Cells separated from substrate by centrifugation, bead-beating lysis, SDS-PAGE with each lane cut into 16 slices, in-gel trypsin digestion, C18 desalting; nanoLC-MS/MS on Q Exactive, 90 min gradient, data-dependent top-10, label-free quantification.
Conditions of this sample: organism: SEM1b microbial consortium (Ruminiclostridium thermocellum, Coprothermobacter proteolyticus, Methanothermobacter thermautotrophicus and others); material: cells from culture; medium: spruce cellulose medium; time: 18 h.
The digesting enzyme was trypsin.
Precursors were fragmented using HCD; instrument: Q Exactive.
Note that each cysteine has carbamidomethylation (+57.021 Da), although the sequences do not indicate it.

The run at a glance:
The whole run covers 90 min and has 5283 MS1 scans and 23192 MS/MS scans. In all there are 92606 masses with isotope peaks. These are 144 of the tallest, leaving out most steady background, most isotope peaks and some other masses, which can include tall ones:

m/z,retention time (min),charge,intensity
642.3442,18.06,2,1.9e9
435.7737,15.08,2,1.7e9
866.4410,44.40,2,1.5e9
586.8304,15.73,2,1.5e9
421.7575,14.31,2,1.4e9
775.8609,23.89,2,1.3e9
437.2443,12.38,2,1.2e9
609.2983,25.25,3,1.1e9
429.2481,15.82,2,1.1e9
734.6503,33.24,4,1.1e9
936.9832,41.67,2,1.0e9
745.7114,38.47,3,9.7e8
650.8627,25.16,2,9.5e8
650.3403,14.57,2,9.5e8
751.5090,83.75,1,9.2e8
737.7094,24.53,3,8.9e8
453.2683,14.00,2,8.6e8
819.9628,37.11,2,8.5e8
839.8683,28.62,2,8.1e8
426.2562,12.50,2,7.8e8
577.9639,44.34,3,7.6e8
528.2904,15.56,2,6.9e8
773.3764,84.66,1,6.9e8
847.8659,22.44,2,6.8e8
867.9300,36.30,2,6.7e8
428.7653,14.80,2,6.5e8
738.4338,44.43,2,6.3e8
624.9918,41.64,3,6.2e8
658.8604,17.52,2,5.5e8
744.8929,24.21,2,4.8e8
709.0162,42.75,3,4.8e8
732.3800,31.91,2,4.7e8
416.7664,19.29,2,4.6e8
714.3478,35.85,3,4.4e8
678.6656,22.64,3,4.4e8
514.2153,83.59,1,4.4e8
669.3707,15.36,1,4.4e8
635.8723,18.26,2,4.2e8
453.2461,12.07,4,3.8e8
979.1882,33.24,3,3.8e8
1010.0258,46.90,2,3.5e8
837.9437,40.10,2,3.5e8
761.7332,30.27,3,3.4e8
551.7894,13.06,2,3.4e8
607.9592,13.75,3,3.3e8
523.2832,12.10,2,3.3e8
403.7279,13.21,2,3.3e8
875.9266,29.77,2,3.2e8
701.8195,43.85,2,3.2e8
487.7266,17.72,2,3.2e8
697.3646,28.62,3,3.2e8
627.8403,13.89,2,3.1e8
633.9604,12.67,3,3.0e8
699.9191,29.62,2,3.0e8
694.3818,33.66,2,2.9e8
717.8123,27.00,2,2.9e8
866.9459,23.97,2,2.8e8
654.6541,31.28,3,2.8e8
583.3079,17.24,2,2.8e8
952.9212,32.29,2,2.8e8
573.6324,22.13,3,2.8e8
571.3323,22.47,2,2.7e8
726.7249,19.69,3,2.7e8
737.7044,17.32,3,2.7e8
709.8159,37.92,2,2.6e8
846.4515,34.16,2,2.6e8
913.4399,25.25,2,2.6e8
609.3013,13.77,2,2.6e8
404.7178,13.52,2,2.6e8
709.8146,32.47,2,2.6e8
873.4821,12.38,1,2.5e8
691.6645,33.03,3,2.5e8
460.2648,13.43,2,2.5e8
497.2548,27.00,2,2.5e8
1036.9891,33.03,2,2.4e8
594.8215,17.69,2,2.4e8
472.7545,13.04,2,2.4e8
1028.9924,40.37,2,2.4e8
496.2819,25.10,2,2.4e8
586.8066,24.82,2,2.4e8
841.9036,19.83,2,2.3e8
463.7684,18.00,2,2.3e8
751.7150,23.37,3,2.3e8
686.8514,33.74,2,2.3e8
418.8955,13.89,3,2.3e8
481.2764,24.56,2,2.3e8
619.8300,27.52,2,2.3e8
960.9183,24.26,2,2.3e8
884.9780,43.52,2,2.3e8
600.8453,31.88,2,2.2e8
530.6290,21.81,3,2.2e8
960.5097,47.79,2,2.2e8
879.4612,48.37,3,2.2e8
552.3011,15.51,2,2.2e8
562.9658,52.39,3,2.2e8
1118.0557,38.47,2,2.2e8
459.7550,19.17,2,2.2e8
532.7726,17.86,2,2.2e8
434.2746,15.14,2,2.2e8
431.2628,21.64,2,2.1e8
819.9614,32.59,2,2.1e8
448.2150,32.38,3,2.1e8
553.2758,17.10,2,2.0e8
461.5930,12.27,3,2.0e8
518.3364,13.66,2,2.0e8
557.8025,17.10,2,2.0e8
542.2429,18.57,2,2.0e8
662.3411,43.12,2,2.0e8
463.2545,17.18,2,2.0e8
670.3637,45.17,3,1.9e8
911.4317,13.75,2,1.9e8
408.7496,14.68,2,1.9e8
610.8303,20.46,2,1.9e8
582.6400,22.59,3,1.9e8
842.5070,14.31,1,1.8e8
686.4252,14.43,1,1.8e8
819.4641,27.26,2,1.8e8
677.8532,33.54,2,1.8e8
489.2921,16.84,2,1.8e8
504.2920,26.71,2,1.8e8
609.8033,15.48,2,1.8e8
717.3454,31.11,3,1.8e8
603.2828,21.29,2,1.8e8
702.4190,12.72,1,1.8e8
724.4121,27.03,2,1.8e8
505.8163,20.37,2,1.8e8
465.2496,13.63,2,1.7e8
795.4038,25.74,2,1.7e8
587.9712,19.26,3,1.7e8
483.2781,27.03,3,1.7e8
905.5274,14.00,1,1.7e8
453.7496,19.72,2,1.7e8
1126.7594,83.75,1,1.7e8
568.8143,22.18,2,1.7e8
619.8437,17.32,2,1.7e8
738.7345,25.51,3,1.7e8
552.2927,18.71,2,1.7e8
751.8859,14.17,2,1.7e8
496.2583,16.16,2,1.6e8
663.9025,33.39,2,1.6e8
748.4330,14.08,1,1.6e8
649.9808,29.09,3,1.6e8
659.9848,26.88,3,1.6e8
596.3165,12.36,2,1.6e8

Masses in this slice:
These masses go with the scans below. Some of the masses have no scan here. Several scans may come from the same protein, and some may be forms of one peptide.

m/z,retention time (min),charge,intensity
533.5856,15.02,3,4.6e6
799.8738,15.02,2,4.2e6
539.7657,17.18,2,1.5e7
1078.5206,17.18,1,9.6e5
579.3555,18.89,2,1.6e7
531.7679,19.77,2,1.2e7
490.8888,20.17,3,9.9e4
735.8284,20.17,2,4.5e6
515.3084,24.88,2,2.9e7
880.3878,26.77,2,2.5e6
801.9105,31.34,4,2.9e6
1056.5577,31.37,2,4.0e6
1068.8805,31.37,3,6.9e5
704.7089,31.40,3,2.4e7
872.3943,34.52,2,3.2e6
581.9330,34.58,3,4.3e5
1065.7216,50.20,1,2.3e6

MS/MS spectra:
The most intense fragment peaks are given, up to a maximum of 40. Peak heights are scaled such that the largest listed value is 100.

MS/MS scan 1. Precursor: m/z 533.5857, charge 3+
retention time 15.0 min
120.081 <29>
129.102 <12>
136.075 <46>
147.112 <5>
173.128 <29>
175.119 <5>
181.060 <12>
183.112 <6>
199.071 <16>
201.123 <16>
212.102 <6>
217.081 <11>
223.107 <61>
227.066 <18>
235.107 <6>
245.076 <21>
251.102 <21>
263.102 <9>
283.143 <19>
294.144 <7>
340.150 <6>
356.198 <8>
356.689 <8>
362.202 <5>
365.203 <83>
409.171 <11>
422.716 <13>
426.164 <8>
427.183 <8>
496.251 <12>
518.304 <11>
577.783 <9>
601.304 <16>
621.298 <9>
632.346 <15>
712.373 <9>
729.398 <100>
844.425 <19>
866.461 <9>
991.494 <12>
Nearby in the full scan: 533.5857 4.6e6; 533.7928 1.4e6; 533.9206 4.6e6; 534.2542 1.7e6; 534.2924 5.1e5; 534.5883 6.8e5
Suggested sequence: EDLSYFDPNTNRK, probability 99%
Source protein: Glycine--tRNA ligase (glyQS, A3DF15, Acetivibrio thermocellus)
Matched peaks: 120.081 imm F; 129.102 y_1-H2O; 136.075 imm Y; 147.112 y_1; 173.128 internal LS-CO; 183.112 internal LS-H2O; 201.123 internal LS; 212.102 internal PN; 217.081 a_2; 223.107 internal SY-CO; 227.066 b_2-H2O; 235.107 internal FD-CO; 245.076 b_2; 251.102 internal SY; 263.102 internal FD; 340.150 b_3-H2O; 356.198 y_6-H2O^2; 356.689 y_6-NH3^2; 365.203 y_6^2; 422.716 y_7^2; 426.164 internal YFD; 427.183 b_4-H2O; 496.251 y_8^2; 518.304 y_4; 577.783 y_9^2; 621.298 y_10^2; 632.346 y_5; 712.373 y_6-NH3; 729.398 y_6; 844.425 y_7; 991.494 y_8

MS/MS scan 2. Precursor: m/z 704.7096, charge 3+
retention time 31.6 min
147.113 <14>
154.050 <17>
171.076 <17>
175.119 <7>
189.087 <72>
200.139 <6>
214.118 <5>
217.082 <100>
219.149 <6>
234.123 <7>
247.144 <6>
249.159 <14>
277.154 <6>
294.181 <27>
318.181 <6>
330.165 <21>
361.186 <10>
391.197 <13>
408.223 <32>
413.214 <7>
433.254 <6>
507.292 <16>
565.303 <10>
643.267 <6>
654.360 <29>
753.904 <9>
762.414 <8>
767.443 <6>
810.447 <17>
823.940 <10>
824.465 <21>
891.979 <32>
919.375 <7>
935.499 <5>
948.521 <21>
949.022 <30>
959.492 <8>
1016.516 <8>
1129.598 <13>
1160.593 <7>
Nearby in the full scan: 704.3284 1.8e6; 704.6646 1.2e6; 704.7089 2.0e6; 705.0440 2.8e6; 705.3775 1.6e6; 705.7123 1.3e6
Suggested sequence: SEIYLRPETAQGIFVNFK, probability 99%
Source protein: Glycine--tRNA ligase (glyQS, A3DF15, Acetivibrio thermocellus)
Matched peaks: 147.113 y_1; 189.087 a_2; 214.118 internal VN; 217.082 b_2; 219.149 internal FV-CO; 247.144 internal FV; 277.154 y_2-NH3; 294.181 y_2; 318.181 internal GIF; 330.165 b_3; 361.186 internal FVN; 391.197 y_3-NH3; 408.223 y_3; 433.254 internal YLR; 507.292 y_4; 654.360 y_5; 753.904 y_13^2; 762.414 b_6; 767.443 y_6; 810.447 y_14^2; 824.465 y_7; 891.979 y_15^2; 935.499 y_8-NH3; 948.521 y_16^2; 949.022 y_16^2 M+1; 1160.593 b_10

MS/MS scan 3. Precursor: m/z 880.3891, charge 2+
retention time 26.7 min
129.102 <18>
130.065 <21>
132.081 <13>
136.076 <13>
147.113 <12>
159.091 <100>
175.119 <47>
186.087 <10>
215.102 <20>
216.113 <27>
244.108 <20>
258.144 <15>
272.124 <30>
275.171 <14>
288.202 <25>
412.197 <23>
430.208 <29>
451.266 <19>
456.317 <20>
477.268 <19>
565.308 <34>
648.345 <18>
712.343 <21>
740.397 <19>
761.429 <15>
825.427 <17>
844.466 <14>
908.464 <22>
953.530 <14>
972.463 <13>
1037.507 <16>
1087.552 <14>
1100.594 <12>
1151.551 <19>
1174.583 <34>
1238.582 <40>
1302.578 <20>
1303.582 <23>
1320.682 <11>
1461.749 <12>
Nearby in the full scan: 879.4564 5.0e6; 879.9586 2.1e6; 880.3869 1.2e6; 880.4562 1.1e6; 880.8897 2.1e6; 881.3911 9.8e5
Suggested sequence: VDGWSNEM(ox)LM(ox)NYIR, probability 99%
Source protein: Glycine--tRNA ligase (glyQS, A3DF15, Acetivibrio thermocellus)
Matched peaks: 136.076 imm Y; 159.091 imm W; 175.119 y_1; 215.102 b_2; 216.113 internal GW-CO; 244.108 internal GW; 272.124 b_3; 288.202 y_2; 451.266 y_3; 565.308 y_4; 648.345 y_5-CH4SO; 712.343 y_5; 761.429 y_6-CH4SO; 825.427 y_6; 908.464 y_7-CH4SO; 972.463 y_7; 1037.507 y_8-CH4SO; 1151.551 y_9-CH4SO; 1238.582 y_10-CH4SO; 1302.578 y_10; 1303.582 y_10 M+1

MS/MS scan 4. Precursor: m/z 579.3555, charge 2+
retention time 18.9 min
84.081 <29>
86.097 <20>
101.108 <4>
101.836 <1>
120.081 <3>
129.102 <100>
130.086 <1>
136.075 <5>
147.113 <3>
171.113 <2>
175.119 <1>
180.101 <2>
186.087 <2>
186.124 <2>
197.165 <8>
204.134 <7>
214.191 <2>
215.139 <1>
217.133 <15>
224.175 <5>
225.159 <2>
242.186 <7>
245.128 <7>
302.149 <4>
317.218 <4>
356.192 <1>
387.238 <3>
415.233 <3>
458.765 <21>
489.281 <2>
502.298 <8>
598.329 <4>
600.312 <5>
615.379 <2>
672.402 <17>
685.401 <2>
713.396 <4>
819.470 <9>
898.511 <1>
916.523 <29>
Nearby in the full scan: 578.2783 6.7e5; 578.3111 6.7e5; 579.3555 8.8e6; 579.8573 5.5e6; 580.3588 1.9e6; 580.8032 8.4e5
Suggested sequence: KIPFGIGQIGK, probability 80%; else KLPFGIGQIGK, probability 20%
Source protein: Glycine--tRNA ligase (glyQS, A3DF15, Acetivibrio thermocellus)
Matched peaks, assuming the first: 84.081 imm K-NH3; 86.097 imm L/I; 101.108 a_1; 120.081 imm F; 129.102 y_1-H2O; 130.086 y_1-NH3; 147.113 y_1; 171.113 internal GI; 186.087 internal GQ; 186.124 y_2-H2O; 204.134 y_2; 214.191 a_2; 217.133 internal PF-CO; 224.175 b_2-H2O; 225.159 b_2-NH3; 242.186 b_2; 245.128 internal PF; 302.149 internal PFG; 317.218 y_3; 356.192 internal GIGQ; 415.233 internal IPFG; 458.765 y_9^2; 502.298 y_5; 600.312 internal PFGIGQ; 615.379 y_6; 672.402 y_7; 819.470 y_8; 916.523 y_9

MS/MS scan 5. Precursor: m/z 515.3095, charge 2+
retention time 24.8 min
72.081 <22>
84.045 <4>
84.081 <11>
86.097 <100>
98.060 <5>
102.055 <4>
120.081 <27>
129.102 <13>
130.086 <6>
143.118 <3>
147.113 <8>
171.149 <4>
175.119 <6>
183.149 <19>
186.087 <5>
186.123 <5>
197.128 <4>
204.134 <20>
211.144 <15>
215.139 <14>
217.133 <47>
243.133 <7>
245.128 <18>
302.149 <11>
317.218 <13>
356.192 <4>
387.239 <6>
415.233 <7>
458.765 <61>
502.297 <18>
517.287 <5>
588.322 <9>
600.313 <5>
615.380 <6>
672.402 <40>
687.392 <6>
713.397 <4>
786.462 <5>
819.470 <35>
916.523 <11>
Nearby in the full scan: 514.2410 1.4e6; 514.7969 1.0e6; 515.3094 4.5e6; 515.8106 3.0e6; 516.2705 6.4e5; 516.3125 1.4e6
Suggested sequence: IPFGIGQIGK, probability 80%; else LPFGIGQIGK, probability 20%
Source protein: Glycine--tRNA ligase (glyQS, A3DF15, Acetivibrio thermocellus)
Matched peaks, assuming the first: 84.045 imm Q-NH3; 84.081 imm K-NH3; 86.097 imm L/I; 120.081 imm F; 129.102 y_1-H2O; 130.086 y_1-NH3; 147.113 y_1; 183.149 a_2; 186.087 internal GQ; 186.123 y_2-H2O; 204.134 y_2; 211.144 b_2; 217.133 internal PF-CO; 245.128 internal PF; 302.149 internal PFG; 317.218 y_3; 356.192 internal GIGQ; 387.239 a_4; 415.233 b_4; 458.765 y_9^2; 502.297 y_5; 600.313 internal PFGIGQ; 615.380 y_6; 672.402 y_7; 713.397 b_7; 819.470 y_8; 916.523 y_9
Likely also present: EIVVAGWVR (2+, m/z 514.80): 175.119 y_1; 243.133 b_2; 517.287 y_4; 588.322 y_5; 687.392 y_6; 786.462 y_7

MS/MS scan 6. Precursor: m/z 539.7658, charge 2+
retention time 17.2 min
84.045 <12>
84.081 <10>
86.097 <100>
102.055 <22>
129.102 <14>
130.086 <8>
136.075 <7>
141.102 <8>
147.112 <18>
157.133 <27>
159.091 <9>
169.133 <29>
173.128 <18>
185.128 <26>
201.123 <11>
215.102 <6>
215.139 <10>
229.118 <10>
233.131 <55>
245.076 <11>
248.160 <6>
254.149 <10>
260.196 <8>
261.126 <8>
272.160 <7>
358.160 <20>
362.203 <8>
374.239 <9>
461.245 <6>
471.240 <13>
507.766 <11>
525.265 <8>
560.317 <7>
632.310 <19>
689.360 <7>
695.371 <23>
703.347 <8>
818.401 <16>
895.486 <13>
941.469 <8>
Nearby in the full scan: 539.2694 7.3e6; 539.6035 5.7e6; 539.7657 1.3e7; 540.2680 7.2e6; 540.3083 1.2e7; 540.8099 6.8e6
Suggested sequence: M(ox)IEEWNLK, probability 99%
Source protein: Glycine--tRNA ligase (glyQS, A3DF15, Acetivibrio thermocellus)
Matched peaks: 84.045 imm E-H2O; 84.081 imm K-NH3; 86.097 imm L/I; 102.055 imm E; 129.102 y_1-H2O; 130.086 y_1-NH3; 147.112 y_1; 159.091 imm W; 233.131 a_2; 260.196 y_2; 261.126 b_2; 374.239 y_3; 507.766 precursor-CH4SO^2; 560.317 y_4; 689.360 y_5; 818.401 y_6

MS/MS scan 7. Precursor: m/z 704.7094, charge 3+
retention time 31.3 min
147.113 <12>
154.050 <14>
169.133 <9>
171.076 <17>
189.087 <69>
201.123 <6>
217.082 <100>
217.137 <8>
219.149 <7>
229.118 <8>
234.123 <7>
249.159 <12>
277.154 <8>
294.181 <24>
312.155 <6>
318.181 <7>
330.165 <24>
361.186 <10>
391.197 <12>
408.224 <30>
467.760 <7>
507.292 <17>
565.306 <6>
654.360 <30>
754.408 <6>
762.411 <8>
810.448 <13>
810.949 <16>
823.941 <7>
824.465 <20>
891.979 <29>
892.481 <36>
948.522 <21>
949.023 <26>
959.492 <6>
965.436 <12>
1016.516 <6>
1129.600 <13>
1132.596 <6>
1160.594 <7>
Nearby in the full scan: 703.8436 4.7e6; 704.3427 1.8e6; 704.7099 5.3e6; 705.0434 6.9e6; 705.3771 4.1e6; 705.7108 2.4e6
The same precursor as scan 2 and at about the same time. Shared peaks include that scan's y_2, y_3, y_4, y_5, y_7, y_14^2, y_15^2 and y_16^2.
Suggested sequence: SEIYLRPETAQGIFVNFK, probability 99%
Source protein: Glycine--tRNA ligase (glyQS, A3DF15, Acetivibrio thermocellus)
Matched peaks: 147.113 y_1; 189.087 a_2; 217.082 b_2; 277.154 y_2-NH3; 294.181 y_2; 312.155 b_3-H2O; 318.181 internal GIF; 330.165 b_3; 361.186 internal FVN; 391.197 y_3-NH3; 408.224 y_3; 507.292 y_4; 654.360 y_5; 762.411 b_6; 810.448 y_14^2; 810.949 y_14^2 M+1; 824.465 y_7; 891.979 y_15^2; 892.481 y_15^2 M+1; 948.522 y_16^2; 949.023 y_16^2 M+1; 1132.596 a_10; 1160.594 b_10

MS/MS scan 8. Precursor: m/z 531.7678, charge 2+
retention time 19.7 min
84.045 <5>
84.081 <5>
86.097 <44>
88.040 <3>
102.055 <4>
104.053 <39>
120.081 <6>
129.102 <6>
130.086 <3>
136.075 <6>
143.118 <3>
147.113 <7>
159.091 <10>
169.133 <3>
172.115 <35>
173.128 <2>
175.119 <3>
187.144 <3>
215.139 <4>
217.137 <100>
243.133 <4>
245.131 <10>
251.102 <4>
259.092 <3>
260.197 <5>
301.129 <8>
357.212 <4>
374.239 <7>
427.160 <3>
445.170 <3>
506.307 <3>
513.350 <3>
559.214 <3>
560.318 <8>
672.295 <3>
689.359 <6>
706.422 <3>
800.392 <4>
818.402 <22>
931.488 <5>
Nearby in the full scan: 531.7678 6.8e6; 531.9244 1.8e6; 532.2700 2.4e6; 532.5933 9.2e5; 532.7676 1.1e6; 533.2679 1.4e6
Compared with scan 6, this peptide measures about 16.00 Da lighter. Recurring here: that scan's y_1, y_2, y_3, y_4, y_5 and y_6. Moved by the same mass: scan 6's b_2 to 245.131.
Suggested sequence: MIEEWNLK, probability 99%
Source protein: Glycine--tRNA ligase (glyQS, A3DF15, Acetivibrio thermocellus)
Matched peaks: 84.045 imm E-H2O; 84.081 imm K-NH3; 86.097 imm L/I; 102.055 imm E; 104.053 imm M; 129.102 y_1-H2O; 130.086 y_1-NH3; 147.113 y_1; 159.091 imm W; 215.139 internal IE-CO; 217.137 a_2; 243.133 internal IE; 245.131 b_2; 259.092 internal EE; 260.197 y_2; 301.129 internal WN; 357.212 y_3-NH3; 374.239 y_3; 427.160 internal EEW-H2O; 445.170 internal EEW; 559.214 internal EEWN; 560.318 y_4; 689.359 y_5; 800.392 y_6-H2O; 818.402 y_6; 931.488 y_7

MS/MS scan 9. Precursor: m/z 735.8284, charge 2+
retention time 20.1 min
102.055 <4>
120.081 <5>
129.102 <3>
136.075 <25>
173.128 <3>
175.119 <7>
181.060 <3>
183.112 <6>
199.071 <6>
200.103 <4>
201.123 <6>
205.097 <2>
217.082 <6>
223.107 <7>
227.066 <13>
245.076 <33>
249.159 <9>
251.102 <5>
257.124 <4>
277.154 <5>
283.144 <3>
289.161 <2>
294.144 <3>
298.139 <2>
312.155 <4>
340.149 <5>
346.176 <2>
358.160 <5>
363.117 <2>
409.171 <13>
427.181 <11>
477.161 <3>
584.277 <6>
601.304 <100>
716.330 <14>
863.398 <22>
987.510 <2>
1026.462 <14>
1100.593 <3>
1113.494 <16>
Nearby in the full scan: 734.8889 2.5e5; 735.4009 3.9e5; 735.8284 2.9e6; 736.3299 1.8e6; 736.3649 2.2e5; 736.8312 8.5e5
Against scan 1, the neutral mass is about 128.09 Da lighter. Recurring here: that scan's b_2. Shifted by that mass: that scan's y_6 to 601.304 (y_5 here), y_7 to 716.330 (y_6 here), y_8 to 863.398 (y_7 here).
Suggested sequence: EDLSYFDPNTNR, probability 99%
Source protein: Glycine--tRNA ligase (glyQS, A3DF15, Acetivibrio thermocellus)
Matched peaks: 102.055 a_1; 120.081 imm F; 136.075 imm Y; 173.128 internal LS-CO; 175.119 y_1; 183.112 internal LS-H2O; 201.123 internal LS; 217.082 a_2; 223.107 internal SY-CO; 227.066 b_2-H2O; 245.076 b_2; 251.102 internal SY; 289.161 y_2; 340.149 b_3-H2O; 358.160 b_3; 427.181 b_4-H2O; 584.277 y_5-NH3; 601.304 y_5; 716.330 y_6; 863.398 y_7; 1026.462 y_8; 1113.494 y_9

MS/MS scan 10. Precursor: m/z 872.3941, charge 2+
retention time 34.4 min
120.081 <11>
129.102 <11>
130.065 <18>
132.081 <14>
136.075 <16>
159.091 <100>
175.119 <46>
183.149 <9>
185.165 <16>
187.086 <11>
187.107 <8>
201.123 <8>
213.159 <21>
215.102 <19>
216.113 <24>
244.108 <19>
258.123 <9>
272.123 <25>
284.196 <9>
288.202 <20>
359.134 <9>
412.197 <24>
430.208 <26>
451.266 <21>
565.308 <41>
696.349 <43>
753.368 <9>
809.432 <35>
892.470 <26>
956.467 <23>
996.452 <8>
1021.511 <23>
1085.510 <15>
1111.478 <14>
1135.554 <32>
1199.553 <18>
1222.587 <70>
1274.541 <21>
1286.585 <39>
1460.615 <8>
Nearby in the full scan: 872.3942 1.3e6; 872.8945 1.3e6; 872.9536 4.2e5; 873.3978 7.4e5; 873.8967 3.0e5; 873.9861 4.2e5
Relative to scan 3, the neutral mass is about 15.99 Da lighter. Shared peaks include scan 3's b_2, b_3, y_1, y_2, y_3 and y_4. Shifted by that mass: that scan's y_5 to 696.349, y_6 to 809.432, y_7 to 956.467, y_10 to 1286.585.
Suggested sequence: VDGWSNEM(ox)LMNYIR, probability 99%
Source protein: Glycine--tRNA ligase (glyQS, A3DF15, Acetivibrio thermocellus)
Matched peaks: 136.075 imm Y; 159.091 imm W; 175.119 y_1; 187.107 a_2; 215.102 b_2; 216.113 internal GW-CO; 244.108 internal GW; 272.123 b_3; 288.202 y_2; 359.134 internal DGW; 451.266 y_3; 565.308 y_4; 696.349 y_5; 809.432 y_6; 892.470 y_7-CH4SO; 956.467 y_7; 1021.511 y_8-CH4SO; 1085.510 y_8; 1135.554 y_9-CH4SO; 1199.553 y_9; 1222.587 y_10-CH4SO; 1286.585 y_10

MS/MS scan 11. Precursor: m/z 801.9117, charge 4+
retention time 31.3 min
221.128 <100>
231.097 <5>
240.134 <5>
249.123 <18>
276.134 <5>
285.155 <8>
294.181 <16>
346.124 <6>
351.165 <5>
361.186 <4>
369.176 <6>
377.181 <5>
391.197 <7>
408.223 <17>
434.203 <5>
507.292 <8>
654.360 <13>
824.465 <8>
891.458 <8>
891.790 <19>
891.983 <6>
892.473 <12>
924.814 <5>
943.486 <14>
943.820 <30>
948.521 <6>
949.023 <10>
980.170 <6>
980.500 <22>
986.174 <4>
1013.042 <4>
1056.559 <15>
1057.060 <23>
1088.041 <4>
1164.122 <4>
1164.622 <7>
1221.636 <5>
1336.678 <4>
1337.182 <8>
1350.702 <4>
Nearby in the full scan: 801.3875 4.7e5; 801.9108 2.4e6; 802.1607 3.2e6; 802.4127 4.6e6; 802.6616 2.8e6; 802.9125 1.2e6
Compared with scan 2, the neutral mass is about 1092.51 Da heavier. Recurring here: scan 2's y_2, y_3, y_4, y_5, y_7, y_15^2 and y_16^2.
Suggested sequence: TFQGVTEDSKSEIYLRPETAQGIFVNFK, probability 99%
Source protein: Glycine--tRNA ligase (glyQS, A3DF15, Acetivibrio thermocellus)
Matched peaks: 221.128 a_2; 231.097 internal TE; 249.123 b_2; 276.134 internal FQ; 285.155 internal QGV; 294.181 y_2; 346.124 internal TED; 361.186 internal FVN; 377.181 b_3; 391.197 y_3-NH3; 408.223 y_3; 434.203 b_4; 507.292 y_4; 654.360 y_5; 824.465 y_7; 891.458 y_23^3; 891.790 y_23^3 M+1; 891.983 y_15^2; 943.486 y_25^3; 943.820 y_25^3 M+1; 948.521 y_16^2; 949.023 y_16^2 M+1; 986.174 y_26^3; 1013.042 y_17^2; 1056.559 y_18^2; 1057.060 y_18^2 M+1; 1164.122 y_20^2; 1164.622 y_20^2 M+1; 1221.636 y_21^2; 1336.678 y_23^2; 1337.182 y_23^2 M+1; 1350.702 y_12

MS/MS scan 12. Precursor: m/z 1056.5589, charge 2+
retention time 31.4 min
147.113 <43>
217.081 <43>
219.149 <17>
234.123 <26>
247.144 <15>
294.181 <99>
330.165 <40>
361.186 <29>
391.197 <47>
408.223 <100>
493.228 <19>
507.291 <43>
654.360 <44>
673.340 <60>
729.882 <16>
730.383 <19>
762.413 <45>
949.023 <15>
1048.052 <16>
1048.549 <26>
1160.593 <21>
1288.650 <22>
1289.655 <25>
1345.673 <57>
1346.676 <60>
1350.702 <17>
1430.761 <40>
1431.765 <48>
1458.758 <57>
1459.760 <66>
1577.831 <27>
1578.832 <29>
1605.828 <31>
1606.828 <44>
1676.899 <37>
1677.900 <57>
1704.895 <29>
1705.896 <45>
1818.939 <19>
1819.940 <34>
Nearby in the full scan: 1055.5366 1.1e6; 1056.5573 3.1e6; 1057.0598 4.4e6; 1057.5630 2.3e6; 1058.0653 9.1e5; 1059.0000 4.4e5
Same neutral mass as scan 7, in a different charge state and at about the same time. The peaks in common include scan 7's b_3, b_6, b_10, y_1, y_2, y_3, y_4 and y_5.
Suggested sequence: SEIYLRPETAQGIFVNFK, probability 99%
Source protein: Glycine--tRNA ligase (glyQS, A3DF15, Acetivibrio thermocellus)
Matched peaks: 147.113 y_1; 217.081 b_2; 219.149 internal FV-CO; 247.144 internal FV; 294.181 y_2; 330.165 b_3; 361.186 internal FVN; 391.197 y_3-NH3; 408.223 y_3; 493.228 b_4; 507.291 y_4; 654.360 y_5; 673.340 b_12^2; 729.882 b_13^2; 730.383 b_13^2 M+1; 762.413 b_6; 1048.052 precursor-NH3^2; 1048.549 precursor-NH3^2 M+1; 1160.593 b_10; 1288.650 b_11; 1289.655 b_11 M+1; 1345.673 b_12; 1346.676 b_12 M+1; 1350.702 y_12; 1430.761 a_13; 1431.765 a_13 M+1; 1458.758 b_13; 1459.760 b_13 M+1; 1577.831 a_14; 1578.832 a_14 M+1; 1605.828 b_14; 1606.828 b_14 M+1; 1676.899 a_15; 1677.900 a_15 M+1; 1704.895 b_15; 1705.896 b_15 M+1; 1818.939 b_16; 1819.940 b_16 M+1

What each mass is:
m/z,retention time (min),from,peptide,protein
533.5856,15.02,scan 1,EDLSYFDPNTNRK,glyQS
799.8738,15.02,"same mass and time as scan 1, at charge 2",EDLSYFDPNTNRK,glyQS
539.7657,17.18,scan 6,M(ox)IEEWNLK,glyQS
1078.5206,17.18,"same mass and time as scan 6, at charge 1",M(ox)IEEWNLK,glyQS
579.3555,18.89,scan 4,KIPFGIGQIGK (I or L uncertain),glyQS
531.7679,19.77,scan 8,MIEEWNLK,glyQS
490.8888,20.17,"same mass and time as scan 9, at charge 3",EDLSYFDPNTNR,glyQS
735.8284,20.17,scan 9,EDLSYFDPNTNR,glyQS
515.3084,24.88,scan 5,IPFGIGQIGK (I or L uncertain),glyQS
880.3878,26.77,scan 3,VDGWSNEM(ox)LM(ox)NYIR,glyQS
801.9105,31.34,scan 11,TFQGVTEDSKSEIYLRPETAQGIFVNFK,glyQS
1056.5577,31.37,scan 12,SEIYLRPETAQGIFVNFK,glyQS
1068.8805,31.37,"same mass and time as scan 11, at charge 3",TFQGVTEDSKSEIYLRPETAQGIFVNFK,glyQS
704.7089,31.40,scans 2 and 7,SEIYLRPETAQGIFVNFK,glyQS
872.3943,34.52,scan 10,VDGWSNEM(ox)LMNYIR,glyQS
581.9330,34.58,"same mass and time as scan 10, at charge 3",VDGWSNEM(ox)LMNYIR,glyQS
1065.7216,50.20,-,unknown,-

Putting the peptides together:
- Scans 1, 2, 3, 4, 5, 6, 7, 8, 9, 10, 11 and 12: 8 peptides of Glycine--tRNA ligase (glyQS, A3DF15, Acetivibrio thermocellus). These scans cover residues 104-111, 118-131, 157-184, 193-203 and 311-323 of its 462 residues.